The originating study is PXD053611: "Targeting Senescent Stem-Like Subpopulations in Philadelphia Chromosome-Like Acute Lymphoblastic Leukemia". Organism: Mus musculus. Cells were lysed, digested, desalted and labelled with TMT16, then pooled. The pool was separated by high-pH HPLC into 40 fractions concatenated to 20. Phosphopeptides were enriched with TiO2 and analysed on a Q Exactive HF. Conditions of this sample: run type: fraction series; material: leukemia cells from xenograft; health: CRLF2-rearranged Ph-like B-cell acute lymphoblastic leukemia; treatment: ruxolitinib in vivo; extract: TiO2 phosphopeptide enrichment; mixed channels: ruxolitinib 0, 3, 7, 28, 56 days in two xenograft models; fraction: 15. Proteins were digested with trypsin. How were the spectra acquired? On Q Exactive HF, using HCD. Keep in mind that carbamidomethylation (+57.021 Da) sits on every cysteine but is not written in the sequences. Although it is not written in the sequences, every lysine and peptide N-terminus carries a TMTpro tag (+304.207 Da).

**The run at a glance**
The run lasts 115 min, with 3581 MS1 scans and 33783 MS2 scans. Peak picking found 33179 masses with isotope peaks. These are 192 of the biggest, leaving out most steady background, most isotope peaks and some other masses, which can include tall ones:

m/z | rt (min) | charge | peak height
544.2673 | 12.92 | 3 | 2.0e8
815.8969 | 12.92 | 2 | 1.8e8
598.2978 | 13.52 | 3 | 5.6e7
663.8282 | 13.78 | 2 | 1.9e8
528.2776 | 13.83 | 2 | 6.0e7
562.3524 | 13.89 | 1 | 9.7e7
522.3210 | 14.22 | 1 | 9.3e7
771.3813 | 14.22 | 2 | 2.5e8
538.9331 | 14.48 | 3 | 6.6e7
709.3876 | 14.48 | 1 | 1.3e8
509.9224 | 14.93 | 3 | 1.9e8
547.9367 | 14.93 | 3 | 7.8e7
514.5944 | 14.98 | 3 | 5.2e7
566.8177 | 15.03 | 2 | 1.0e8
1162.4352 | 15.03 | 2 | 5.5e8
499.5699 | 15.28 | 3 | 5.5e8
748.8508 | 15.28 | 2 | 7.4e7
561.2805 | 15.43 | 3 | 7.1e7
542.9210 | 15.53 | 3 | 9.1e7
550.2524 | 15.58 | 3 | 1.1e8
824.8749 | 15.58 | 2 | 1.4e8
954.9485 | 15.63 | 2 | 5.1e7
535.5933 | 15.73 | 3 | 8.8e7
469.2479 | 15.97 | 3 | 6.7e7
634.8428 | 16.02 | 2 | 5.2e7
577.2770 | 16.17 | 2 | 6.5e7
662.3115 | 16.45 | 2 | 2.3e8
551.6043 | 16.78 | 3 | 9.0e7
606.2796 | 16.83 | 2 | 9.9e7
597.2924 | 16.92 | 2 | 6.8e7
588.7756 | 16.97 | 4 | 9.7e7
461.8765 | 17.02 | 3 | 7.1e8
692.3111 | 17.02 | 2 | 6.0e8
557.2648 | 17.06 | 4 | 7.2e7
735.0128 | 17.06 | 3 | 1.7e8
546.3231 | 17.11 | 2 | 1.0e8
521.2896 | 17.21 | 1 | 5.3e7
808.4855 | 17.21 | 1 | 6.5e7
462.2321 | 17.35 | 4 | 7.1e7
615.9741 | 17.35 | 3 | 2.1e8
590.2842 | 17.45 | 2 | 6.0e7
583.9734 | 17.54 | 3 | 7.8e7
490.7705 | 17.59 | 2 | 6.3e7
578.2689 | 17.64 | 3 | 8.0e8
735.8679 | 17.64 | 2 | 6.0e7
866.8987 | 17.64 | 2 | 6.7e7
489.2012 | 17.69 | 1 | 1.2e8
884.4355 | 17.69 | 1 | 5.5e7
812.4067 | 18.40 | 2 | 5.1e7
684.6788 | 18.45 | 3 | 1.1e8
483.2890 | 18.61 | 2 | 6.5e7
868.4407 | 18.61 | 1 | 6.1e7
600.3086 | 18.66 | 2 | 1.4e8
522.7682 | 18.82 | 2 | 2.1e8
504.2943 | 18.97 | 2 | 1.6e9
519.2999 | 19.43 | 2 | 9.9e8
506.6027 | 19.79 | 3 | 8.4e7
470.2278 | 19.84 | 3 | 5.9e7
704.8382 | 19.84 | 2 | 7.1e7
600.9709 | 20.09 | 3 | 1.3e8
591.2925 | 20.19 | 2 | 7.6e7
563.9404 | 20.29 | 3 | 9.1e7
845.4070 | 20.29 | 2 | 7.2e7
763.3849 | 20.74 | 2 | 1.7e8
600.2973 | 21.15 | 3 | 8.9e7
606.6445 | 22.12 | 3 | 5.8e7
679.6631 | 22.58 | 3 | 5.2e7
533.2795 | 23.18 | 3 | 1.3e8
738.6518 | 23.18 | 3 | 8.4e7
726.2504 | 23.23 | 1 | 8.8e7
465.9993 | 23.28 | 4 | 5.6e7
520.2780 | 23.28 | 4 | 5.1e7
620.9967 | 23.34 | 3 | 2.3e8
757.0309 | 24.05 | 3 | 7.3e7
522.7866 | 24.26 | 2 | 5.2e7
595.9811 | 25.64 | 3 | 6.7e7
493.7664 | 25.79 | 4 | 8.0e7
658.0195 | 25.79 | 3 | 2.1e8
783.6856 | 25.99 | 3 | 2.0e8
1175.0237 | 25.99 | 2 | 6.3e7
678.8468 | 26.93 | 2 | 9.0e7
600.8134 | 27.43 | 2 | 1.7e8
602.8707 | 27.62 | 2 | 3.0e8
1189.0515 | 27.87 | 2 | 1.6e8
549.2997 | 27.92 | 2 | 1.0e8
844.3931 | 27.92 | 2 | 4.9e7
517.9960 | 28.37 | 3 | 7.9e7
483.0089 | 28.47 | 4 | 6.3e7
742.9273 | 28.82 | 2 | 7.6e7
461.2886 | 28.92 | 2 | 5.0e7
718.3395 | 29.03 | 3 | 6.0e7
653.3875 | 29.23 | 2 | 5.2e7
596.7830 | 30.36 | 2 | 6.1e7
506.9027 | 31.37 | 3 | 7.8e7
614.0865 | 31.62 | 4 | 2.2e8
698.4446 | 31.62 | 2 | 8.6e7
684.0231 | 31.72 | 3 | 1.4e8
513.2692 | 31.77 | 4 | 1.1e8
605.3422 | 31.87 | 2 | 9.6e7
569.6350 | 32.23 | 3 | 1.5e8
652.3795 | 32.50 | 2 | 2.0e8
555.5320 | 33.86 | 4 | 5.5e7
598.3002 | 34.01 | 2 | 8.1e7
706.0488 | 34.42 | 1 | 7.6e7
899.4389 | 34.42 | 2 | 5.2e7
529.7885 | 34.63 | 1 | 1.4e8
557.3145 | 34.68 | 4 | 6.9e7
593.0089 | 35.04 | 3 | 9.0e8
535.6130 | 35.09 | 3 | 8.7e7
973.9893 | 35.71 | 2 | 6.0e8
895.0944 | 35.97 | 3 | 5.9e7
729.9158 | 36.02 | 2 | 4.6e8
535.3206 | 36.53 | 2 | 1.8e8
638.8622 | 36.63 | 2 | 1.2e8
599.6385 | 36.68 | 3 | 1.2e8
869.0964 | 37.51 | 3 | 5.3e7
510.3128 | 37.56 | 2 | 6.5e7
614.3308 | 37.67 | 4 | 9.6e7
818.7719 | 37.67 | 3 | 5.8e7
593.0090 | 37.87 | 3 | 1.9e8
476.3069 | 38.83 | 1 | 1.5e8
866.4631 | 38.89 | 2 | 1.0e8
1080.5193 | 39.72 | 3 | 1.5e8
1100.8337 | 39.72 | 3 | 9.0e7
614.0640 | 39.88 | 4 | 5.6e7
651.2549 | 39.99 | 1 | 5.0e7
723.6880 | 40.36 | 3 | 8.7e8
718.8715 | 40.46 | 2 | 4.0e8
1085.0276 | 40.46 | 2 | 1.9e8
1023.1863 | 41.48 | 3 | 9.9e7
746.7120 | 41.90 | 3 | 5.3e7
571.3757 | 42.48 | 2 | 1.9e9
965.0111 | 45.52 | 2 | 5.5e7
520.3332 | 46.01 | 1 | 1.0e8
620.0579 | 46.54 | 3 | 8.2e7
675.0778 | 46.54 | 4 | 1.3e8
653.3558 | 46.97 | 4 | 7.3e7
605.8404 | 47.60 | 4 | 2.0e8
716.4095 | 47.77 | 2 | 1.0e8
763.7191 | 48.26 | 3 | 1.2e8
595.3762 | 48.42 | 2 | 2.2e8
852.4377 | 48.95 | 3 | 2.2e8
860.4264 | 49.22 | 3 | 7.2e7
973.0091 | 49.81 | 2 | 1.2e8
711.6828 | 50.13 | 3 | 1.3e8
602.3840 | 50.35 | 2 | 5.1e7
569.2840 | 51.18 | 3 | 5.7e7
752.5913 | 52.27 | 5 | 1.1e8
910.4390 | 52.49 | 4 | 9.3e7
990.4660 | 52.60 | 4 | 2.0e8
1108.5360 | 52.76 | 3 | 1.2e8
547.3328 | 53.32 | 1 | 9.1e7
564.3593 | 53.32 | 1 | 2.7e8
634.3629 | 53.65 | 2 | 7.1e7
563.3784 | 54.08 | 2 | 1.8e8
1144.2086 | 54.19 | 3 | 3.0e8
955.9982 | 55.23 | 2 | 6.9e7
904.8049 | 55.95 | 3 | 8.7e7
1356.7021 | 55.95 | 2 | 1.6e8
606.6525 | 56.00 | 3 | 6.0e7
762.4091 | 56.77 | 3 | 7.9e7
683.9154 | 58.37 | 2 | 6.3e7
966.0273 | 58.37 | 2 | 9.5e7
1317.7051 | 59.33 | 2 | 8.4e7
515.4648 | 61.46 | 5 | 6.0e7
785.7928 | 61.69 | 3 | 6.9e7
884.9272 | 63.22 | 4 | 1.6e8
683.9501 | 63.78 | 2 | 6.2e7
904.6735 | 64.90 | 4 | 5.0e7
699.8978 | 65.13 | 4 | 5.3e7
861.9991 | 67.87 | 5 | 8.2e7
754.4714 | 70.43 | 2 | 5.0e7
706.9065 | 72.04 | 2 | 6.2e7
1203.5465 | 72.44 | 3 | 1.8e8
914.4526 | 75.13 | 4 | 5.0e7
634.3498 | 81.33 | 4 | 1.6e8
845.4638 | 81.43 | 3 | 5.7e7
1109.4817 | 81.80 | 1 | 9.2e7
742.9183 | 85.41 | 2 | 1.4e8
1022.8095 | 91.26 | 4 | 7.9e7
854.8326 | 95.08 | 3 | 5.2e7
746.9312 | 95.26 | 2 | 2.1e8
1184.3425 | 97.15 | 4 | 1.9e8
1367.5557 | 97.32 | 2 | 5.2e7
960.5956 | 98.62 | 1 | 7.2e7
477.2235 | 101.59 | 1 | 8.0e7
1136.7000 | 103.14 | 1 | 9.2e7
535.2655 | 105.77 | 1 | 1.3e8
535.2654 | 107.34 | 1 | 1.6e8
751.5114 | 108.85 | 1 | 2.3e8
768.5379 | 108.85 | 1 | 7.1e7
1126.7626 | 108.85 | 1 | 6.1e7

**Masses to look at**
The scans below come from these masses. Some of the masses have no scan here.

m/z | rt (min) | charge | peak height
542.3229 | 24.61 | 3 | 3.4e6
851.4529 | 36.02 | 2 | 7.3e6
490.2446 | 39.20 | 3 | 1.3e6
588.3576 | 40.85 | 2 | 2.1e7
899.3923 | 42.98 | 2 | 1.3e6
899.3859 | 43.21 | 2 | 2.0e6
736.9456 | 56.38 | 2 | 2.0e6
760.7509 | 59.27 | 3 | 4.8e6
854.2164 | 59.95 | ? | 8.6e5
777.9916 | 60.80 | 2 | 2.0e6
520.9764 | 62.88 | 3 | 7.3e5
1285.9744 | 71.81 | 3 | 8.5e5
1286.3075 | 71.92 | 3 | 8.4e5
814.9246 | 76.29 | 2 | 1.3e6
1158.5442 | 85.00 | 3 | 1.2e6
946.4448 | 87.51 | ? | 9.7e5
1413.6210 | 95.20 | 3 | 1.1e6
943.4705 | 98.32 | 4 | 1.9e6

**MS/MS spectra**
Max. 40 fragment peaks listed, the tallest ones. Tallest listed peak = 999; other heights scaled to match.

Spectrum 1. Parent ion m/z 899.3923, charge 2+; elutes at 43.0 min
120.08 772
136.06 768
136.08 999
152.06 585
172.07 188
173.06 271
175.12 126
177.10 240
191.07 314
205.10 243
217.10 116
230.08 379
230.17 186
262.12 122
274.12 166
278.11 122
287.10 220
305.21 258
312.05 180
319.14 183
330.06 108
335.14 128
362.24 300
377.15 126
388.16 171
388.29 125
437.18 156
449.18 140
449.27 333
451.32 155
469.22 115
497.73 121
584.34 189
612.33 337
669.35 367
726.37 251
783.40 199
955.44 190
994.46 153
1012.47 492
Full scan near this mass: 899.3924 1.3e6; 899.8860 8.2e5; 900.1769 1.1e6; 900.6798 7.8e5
Peptide candidates:
* GSYGGGDGGYNGFGGDG | good, 90%
Fragment matches:
Imm-F: 120.08
Imm-Y: 136.08
internal-NG: 172.07
y2-H2O: 173.06
internal-GF-CO: 177.10
y2: 191.07
internal-GF: 205.10
y3-H2O: 230.08
internal-GFG: 262.12
internal-YN: 278.11
y4-H2O: 287.10
cleaved tag: 305.21
internal-NGF: 319.14
internal-GYN: 335.14
b1: 362.24
internal-FGGD: 377.15
b2: 449.27
a3: 584.34
b3: 612.33
b4: 669.35
b5: 726.37
b6: 783.40
b8: 955.44
b9-H2O: 994.46
b9: 1012.47

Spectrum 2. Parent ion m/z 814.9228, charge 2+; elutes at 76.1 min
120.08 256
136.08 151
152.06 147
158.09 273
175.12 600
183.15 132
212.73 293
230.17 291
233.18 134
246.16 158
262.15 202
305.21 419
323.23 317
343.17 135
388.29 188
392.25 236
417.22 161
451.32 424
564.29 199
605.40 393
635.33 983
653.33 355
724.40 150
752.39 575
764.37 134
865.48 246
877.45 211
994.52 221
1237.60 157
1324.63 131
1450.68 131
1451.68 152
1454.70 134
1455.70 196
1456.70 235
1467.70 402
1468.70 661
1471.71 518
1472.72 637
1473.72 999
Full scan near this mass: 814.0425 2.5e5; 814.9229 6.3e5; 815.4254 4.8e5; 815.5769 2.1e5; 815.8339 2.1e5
Peptide candidates:
* STCVLEAFGNAR | firm, 99%
Fragment matches:
Imm-F: 120.08
y1-NH3: 158.09
y1: 175.12
y2: 246.16
cleaved tag: 305.21
y3-NH3: 343.17
b1: 392.25
y4: 417.22
y5: 564.29
y6: 635.33
b3: 653.33
a4: 724.40
b4: 752.39
y7: 764.37
b5: 865.48
y8: 877.45
b6: 994.52
y11: 1237.60

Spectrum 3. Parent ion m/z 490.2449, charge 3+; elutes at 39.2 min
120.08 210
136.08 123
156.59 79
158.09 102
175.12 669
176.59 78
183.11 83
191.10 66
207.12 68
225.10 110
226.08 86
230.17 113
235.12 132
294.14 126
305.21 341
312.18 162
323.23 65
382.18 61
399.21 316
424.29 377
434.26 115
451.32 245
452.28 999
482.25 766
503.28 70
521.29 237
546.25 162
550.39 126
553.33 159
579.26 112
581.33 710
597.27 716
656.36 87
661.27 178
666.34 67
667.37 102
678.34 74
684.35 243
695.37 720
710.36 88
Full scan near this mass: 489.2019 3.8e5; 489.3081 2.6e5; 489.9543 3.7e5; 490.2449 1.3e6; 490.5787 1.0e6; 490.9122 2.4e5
Peptide candidates:
* FENLDM(+15.99)SHR | firm, 99%
Fragment matches:
Imm-F: 120.08
y2²⁺: 156.59
y1-NH3: 158.09
y1: 175.12
y3-H2O²⁺: 191.10
internal-SH: 225.10
cleaved tag: 305.21
y2: 312.18
y3-NH3: 382.18
y3: 399.21
a1: 424.29
b1: 452.28
y4-CH4SO: 482.25
y4: 546.25
a2: 553.33
b2: 581.33
y5-CH4SO: 597.27
y5: 661.27
a3: 667.37
b3-NH3: 678.34
b3: 695.37
y6-CH4SO: 710.36

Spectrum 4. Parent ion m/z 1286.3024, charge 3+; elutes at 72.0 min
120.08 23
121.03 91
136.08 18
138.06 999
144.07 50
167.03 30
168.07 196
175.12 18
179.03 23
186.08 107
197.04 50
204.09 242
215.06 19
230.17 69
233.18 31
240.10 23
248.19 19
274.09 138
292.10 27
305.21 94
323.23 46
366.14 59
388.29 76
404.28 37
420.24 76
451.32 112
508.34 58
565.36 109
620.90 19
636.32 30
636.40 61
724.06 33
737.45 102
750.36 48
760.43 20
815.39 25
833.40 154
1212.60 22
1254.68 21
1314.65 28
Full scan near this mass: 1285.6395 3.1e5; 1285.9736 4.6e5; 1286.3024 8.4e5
Peptide candidates:
* DSENT(+79.97)PVKGGTVADLDEQDEEAVTTGGK at M+2 | tentative, 45%
* DSENTPVKGGTVADLDEQDEEAVT(+79.97)TGGK at M+2 | speculative, 20%
* DSENTPVKGGTVADLDEQDEEAVTT(+79.97)GGK at M+2 | speculative, 15%
* DSENTPVKGGT(+79.97)VADLDEQ(+0.98)DEEAVTTGGK at M+1 | speculative, 5%
* anything else | speculative, 15%
Fragment matches (first sequence):
cleaved tag: 305.21
b1: 420.24
y1: 451.32
y2: 508.34
y3: 565.36
b3: 636.32
b4: 750.36
b5-H3PO4: 833.40

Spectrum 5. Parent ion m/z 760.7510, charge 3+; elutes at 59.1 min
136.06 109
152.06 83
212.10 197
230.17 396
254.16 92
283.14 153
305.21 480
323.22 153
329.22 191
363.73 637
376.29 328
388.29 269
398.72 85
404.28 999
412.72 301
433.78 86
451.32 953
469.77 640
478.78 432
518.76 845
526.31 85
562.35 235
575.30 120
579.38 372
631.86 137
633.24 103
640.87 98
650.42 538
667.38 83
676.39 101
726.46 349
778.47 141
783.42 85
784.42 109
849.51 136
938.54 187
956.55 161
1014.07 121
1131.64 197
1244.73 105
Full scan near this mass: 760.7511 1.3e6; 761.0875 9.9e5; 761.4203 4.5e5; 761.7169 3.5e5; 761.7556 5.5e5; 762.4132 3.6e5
Peptide candidates:
* VPRS(+79.97)PDLPNAAQAQK | firm, 99%
Fragment matches:
internal-PN: 212.10
internal-PR: 254.16
internal-PNA: 283.14
cleaved tag: 305.21
b3²⁺: 329.22
b4-H3PO4²⁺: 363.73
a1: 376.29
b1: 404.28
b4²⁺: 412.72
y1: 451.32
b6-H3PO4²⁺: 469.77
b6²⁺: 518.76
b7-H3PO4²⁺: 526.31
y2-NH3: 562.35
b7²⁺: 575.30
y2: 579.38
b9-H3PO4²⁺: 631.86
internal-PRS(+79.97)PD: 633.24
y3: 650.42
b10-H3PO4²⁺: 667.38
b4-H3PO4: 726.46
y4: 778.47
y5: 849.51
b6-H3PO4: 938.54
y8: 1131.64
y9: 1244.73

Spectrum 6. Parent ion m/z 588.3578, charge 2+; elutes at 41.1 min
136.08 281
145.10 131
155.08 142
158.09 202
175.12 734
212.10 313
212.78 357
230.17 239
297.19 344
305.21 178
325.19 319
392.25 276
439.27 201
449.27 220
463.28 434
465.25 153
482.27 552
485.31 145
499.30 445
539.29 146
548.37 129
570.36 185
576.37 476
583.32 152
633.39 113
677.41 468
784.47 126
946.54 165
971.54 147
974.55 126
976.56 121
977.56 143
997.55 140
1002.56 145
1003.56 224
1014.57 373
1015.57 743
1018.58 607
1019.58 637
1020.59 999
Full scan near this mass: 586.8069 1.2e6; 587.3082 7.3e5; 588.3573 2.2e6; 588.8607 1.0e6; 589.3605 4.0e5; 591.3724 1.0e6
Peptide candidates:
* SAITPGGLR | firm, 99%
Fragment matches:
y1-NH3: 158.09
y1: 175.12
internal-PGG: 212.10
cleaved tag: 305.21
internal-PGGL: 325.19
b1: 392.25
b2: 463.28
y5-NH3: 482.27
y5: 499.30
a3: 548.37
b3: 576.37
y6-NH3: 583.32
b4: 677.41
y8: 784.47

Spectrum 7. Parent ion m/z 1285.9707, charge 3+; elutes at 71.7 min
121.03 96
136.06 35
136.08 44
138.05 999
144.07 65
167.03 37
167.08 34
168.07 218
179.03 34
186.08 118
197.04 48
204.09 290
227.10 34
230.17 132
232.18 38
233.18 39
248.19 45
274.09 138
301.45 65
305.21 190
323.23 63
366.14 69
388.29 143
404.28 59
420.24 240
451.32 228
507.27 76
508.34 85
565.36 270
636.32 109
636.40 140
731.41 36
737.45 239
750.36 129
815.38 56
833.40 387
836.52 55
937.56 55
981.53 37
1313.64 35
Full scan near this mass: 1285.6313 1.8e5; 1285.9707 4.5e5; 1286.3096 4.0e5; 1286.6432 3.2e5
Peptide candidates:
* DSENT(+79.97)PVKGGTVADLDEQDEEAVTTGGK at M+1 | good, 85%
* anything else | speculative, 15%
Fragment matches:
cleaved tag: 305.21
b1: 420.24
y1: 451.32
b2: 507.27
y2: 508.34
y3: 565.36
b3: 636.32
b8-H3PO4²⁺: 731.41
b4: 750.36
b5-H3PO4: 833.40
y7: 937.56
b14-H3PO4²⁺: 981.53

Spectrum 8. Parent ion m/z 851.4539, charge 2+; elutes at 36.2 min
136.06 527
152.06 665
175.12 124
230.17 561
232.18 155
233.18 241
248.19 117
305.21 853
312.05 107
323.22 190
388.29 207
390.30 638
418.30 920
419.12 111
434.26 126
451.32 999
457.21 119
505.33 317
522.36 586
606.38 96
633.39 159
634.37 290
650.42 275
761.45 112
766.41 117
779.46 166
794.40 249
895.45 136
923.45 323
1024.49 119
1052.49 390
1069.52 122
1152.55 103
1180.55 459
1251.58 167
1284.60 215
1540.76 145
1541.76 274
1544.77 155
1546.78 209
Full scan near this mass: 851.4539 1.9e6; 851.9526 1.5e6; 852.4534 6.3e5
Peptide candidates:
* LSECEEQAK | firm, 99%
Fragment matches:
cleaved tag: 305.21
a1: 390.30
b1: 418.30
internal-ECE: 419.12
y1: 451.32
b2: 505.33
y2: 522.36
a3: 606.38
y3-NH3: 633.39
b3: 634.37
y3: 650.42
y4-H2O: 761.45
a4: 766.41
y4: 779.46
b4: 794.40
a5: 895.45
b5: 923.45
a6: 1024.49
b6: 1052.49
a7: 1152.55
b7: 1180.55
b8: 1251.58
y8: 1284.60

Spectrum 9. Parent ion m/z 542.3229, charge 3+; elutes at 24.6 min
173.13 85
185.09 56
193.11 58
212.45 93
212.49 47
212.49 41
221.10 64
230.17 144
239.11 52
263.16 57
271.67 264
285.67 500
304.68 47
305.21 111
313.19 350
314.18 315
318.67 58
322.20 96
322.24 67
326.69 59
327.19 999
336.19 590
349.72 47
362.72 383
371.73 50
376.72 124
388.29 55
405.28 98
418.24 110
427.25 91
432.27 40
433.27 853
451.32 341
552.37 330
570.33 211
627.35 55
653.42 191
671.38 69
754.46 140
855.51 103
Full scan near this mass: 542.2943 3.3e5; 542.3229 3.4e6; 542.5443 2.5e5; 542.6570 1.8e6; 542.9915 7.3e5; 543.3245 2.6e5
Peptide candidates:
* QHTVTTTTK | firm, 99%
Fragment matches:
internal-HT-H2O: 221.10
internal-HT: 239.11
b2²⁺: 285.67
cleaved tag: 305.21
b3-H2O²⁺: 327.19
b3²⁺: 336.19
b4-H2O²⁺: 376.72
a1: 405.28
b5-H2O²⁺: 427.25
b1: 433.27
y1: 451.32
y2: 552.37
b2: 570.33
y3: 653.42
b3: 671.38
y4: 754.46
y5: 855.51

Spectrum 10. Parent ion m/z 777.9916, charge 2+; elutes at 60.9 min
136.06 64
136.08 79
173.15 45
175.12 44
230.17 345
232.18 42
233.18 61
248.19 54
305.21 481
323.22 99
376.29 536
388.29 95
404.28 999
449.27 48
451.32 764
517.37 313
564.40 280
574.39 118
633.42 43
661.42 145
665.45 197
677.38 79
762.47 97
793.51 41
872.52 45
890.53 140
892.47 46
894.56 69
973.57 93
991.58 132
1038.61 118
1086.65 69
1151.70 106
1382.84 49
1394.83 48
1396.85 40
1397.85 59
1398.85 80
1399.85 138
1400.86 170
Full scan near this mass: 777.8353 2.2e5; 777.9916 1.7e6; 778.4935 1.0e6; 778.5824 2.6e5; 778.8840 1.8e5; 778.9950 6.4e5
Peptide candidates:
* VIGSTQTIK | firm, 99%
Fragment matches:
cleaved tag: 305.21
a1: 376.29
b1: 404.28
y1: 451.32
b2: 517.37
y2: 564.40
b3: 574.39
a4: 633.42
b4: 661.42
y3: 665.45
b5: 762.47
y4: 793.51
b6-H2O: 872.52
b6: 890.53
y5: 894.56
b7-H2O: 973.57
b7: 991.58
y7: 1038.61
b8-H2O: 1086.65
y8: 1151.70

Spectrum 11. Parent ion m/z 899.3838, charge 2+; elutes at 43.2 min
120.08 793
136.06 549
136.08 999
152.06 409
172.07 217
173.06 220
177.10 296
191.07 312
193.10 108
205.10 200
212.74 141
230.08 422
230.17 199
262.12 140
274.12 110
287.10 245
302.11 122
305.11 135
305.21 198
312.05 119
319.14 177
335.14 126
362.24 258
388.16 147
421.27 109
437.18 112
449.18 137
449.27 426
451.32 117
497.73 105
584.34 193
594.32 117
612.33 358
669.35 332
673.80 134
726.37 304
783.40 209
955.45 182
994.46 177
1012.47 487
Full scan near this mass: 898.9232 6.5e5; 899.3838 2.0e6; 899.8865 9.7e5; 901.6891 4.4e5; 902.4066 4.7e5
The same precursor as scan 1 and at about the same time. Shared peaks include scan 1's b2, b3, b4, b5, b6, b8, b9 and y2.
Peptide candidates:
* GSYGGGDGGYNGFGGDG | firm, 99%
Fragment matches:
Imm-F: 120.08
Imm-Y: 136.08
internal-NG: 172.07
y2-H2O: 173.06
internal-GF-CO: 177.10
y2: 191.07
internal-GF: 205.10
y3-H2O: 230.08
internal-GFG: 262.12
y4-H2O: 287.10
y4: 305.11
cleaved tag: 305.21
internal-NGF: 319.14
internal-GYN: 335.14
b1: 362.24
a2: 421.27
b2: 449.27
a3: 584.34
b3-H2O: 594.32
b3: 612.33
b4: 669.35
b5: 726.37
b6: 783.40
b8: 955.45
b9-H2O: 994.46
b9: 1012.47

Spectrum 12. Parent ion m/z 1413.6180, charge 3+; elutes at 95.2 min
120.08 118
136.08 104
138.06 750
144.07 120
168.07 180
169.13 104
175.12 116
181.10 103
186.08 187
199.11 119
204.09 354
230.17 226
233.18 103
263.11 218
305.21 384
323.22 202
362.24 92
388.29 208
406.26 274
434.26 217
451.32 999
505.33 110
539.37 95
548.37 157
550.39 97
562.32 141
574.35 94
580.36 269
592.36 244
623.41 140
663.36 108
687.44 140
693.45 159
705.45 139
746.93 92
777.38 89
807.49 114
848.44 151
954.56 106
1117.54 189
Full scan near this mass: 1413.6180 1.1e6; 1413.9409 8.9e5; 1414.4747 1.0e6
Peptide candidates:
* EQTGQM(+15.99)ADHLEGLS(+79.97)S(+79.97)DDEETSTDITNFNLEK | speculative, 10%
* EQTGQM(+15.99)ADHLEGLSS(+79.97)DDEETS(+79.97)TDITNFNLEK | speculative, 10%
* EQTGQM(+15.99)ADHLEGLSS(+79.97)DDEETSTDIT(+79.97)NFNLEK | speculative, 5%
* EQTGQM(+15.99)ADHLEGLS(+79.97)SDDEETS(+79.97)TDITNFNLEK | speculative, 5%
* anything else | fair, 70%
The fragments leave the site open.
Fragment matches (first sequence):
Imm-F: 120.08
cleaved tag: 305.21
a1: 406.26
b1: 434.26
y1: 451.32
b2: 562.32
y2: 580.36
b3: 663.36
y3: 693.45
y4: 807.49
b5: 848.44
y5: 954.56
b8-CH4SO: 1117.54

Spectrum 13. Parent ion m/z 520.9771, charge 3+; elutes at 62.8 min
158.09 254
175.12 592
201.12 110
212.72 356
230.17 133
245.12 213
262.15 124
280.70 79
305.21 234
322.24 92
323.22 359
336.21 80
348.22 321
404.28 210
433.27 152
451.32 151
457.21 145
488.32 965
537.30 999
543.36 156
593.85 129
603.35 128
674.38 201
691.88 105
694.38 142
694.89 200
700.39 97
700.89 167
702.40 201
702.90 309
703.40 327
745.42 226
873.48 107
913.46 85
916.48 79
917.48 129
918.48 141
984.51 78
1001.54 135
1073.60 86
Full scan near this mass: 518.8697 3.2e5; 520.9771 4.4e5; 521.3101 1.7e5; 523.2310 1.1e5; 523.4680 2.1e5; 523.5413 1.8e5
Peptide candidates:
* VRQQAADLISR | firm, 99%
Fragment matches:
y1-NH3: 158.09
y1: 175.12
internal-IS: 201.12
y2-NH3: 245.12
y2: 262.15
b2²⁺: 280.70
cleaved tag: 305.21
b3-NH3²⁺: 336.21
b1: 404.28
y4: 488.32
b7²⁺: 537.30
b2-NH3: 543.36
b8²⁺: 593.85
y5: 603.35
y6: 674.38
y7: 745.42
y8: 873.48
y9-NH3: 984.51
y9: 1001.54
b7: 1073.60

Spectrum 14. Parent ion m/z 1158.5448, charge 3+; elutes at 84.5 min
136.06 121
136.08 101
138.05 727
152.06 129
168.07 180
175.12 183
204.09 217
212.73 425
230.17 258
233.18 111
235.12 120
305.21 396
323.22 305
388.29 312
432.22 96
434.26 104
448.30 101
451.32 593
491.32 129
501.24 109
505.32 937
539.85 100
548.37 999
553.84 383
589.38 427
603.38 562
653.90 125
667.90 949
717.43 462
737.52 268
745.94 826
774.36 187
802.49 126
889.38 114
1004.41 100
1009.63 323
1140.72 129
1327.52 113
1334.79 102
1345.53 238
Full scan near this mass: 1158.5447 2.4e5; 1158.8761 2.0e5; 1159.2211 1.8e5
Peptide candidates:
* KASNPVEVGIQVT(+79.97)PEDDDCLSTSS(+79.97)R at M+1 | speculative, 25%
* KASNPVEVGIQVT(+79.97)PEDDDCLSTS(+79.97)SR at M+1 | speculative, 15%
* KASNPVEVGIQVTPEDDDCLS(+79.97)TSS(+79.97)R at M+1 | speculative, 15%
* KASNPVEVGIQVT(+79.97)PEDDDCLST(+79.97)SSR at M+1 | speculative, 10%
* anything else | speculative, 35%
The fragments leave the site open.
Fragment matches (first sequence):
y1: 175.12
cleaved tag: 305.21
y4-H3PO4: 432.22
b3²⁺: 448.30
b4²⁺: 505.32
b5²⁺: 553.84
b6²⁺: 603.38
b7²⁺: 667.90
b8²⁺: 717.43
b1: 737.52
b9²⁺: 745.94
b10²⁺: 802.49
b4: 1009.63
b7: 1334.79

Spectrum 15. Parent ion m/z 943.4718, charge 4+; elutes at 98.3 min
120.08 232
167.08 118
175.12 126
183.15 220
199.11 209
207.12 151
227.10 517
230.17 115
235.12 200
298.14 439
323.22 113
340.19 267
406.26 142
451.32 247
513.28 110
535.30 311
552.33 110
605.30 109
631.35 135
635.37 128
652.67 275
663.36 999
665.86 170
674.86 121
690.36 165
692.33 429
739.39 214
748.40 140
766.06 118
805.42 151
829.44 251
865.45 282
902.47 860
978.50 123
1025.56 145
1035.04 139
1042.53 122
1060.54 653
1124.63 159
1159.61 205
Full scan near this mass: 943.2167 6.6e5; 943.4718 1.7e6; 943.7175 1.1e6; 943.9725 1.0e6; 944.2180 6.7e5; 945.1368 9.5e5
Peptide candidates:
* TEQPS(+79.97)PVVHSFPHPELPEAFVGTPISNTSQR at M+1 | firm, 99%
Fragment matches:
Imm-F: 120.08
y1: 175.12
internal-TP: 199.11
internal-PH-CO: 207.12
internal-PE: 227.10
internal-PH: 235.12
internal-PEA: 298.14
internal-PEL: 340.19
b1: 406.26
b2: 535.30
y5: 605.30
b9-H3PO4²⁺: 631.35
a3: 635.37
b3: 663.36
b10-H3PO4²⁺: 674.86
y6: 692.33
b11-H3PO4²⁺: 748.40
y7: 805.42
b5-H3PO4: 829.44
b13-H3PO4²⁺: 865.45
y8: 902.47
b15-H3PO4²⁺: 978.50
b7-H3PO4: 1025.56
b16-H3PO4²⁺: 1035.04
y10-H2O: 1042.53
y10: 1060.54
b8-H3PO4: 1124.63
y11: 1159.61

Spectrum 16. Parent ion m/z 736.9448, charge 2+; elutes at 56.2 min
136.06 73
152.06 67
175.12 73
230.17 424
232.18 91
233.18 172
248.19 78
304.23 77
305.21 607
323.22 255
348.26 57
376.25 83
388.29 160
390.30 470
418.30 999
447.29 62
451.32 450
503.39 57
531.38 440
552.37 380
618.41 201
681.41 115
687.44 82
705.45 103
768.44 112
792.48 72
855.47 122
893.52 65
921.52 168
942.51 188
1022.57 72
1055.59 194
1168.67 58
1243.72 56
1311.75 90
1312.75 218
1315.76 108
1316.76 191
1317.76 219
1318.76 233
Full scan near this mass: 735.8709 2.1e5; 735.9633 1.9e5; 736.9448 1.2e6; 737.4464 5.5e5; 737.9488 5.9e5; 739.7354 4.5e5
Peptide candidates:
* LLSSSETK | firm, 99%
Fragment matches:
cleaved tag: 305.21
a1: 390.30
b1: 418.30
y1: 451.32
a2: 503.39
b2: 531.38
y2: 552.37
b3: 618.41
y3: 681.41
b4-H2O: 687.44
b4: 705.45
y4: 768.44
b5: 792.48
y5: 855.47
a6: 893.52
b6: 921.52
y6: 942.51
b7: 1022.57
y7: 1055.59

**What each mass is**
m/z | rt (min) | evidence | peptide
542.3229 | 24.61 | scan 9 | QHTVTTTTK
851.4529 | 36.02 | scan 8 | LSECEEQAK
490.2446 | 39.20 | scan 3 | FENLDM(+15.99)SHR
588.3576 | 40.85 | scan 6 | SAITPGGLR
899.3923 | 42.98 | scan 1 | GSYGGGDGGYNGFGGDG
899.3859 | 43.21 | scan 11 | GSYGGGDGGYNGFGGDG
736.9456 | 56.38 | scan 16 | LLSSSETK
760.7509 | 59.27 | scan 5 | VPRS(+79.97)PDLPNAAQAQK
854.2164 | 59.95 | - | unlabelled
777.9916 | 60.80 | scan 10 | VIGSTQTIK
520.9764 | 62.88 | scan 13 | VRQQAADLISR
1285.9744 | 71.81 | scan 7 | DSENT(+79.97)PVKGGTVADLDEQDEEAVTTGGK at M+1
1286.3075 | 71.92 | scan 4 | DSENT(+79.97)PVKGGTVADLDEQDEEAVTTGGK at M+2 (modification uncertain)
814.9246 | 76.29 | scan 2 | STCVLEAFGNAR
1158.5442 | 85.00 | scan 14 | KASNPVEVGIQVT(+79.97)PEDDDCLSTSS(+79.97)R at M+1 (only a guess)
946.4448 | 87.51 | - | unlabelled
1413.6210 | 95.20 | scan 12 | EQTGQM(+15.99)ADHLEGLS(+79.97)S(+79.97)DDEETSTDITNFNLEK (only a guess)
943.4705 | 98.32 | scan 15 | TEQPS(+79.97)PVVHSFPHPELPEAFVGTPISNTSQR at M+1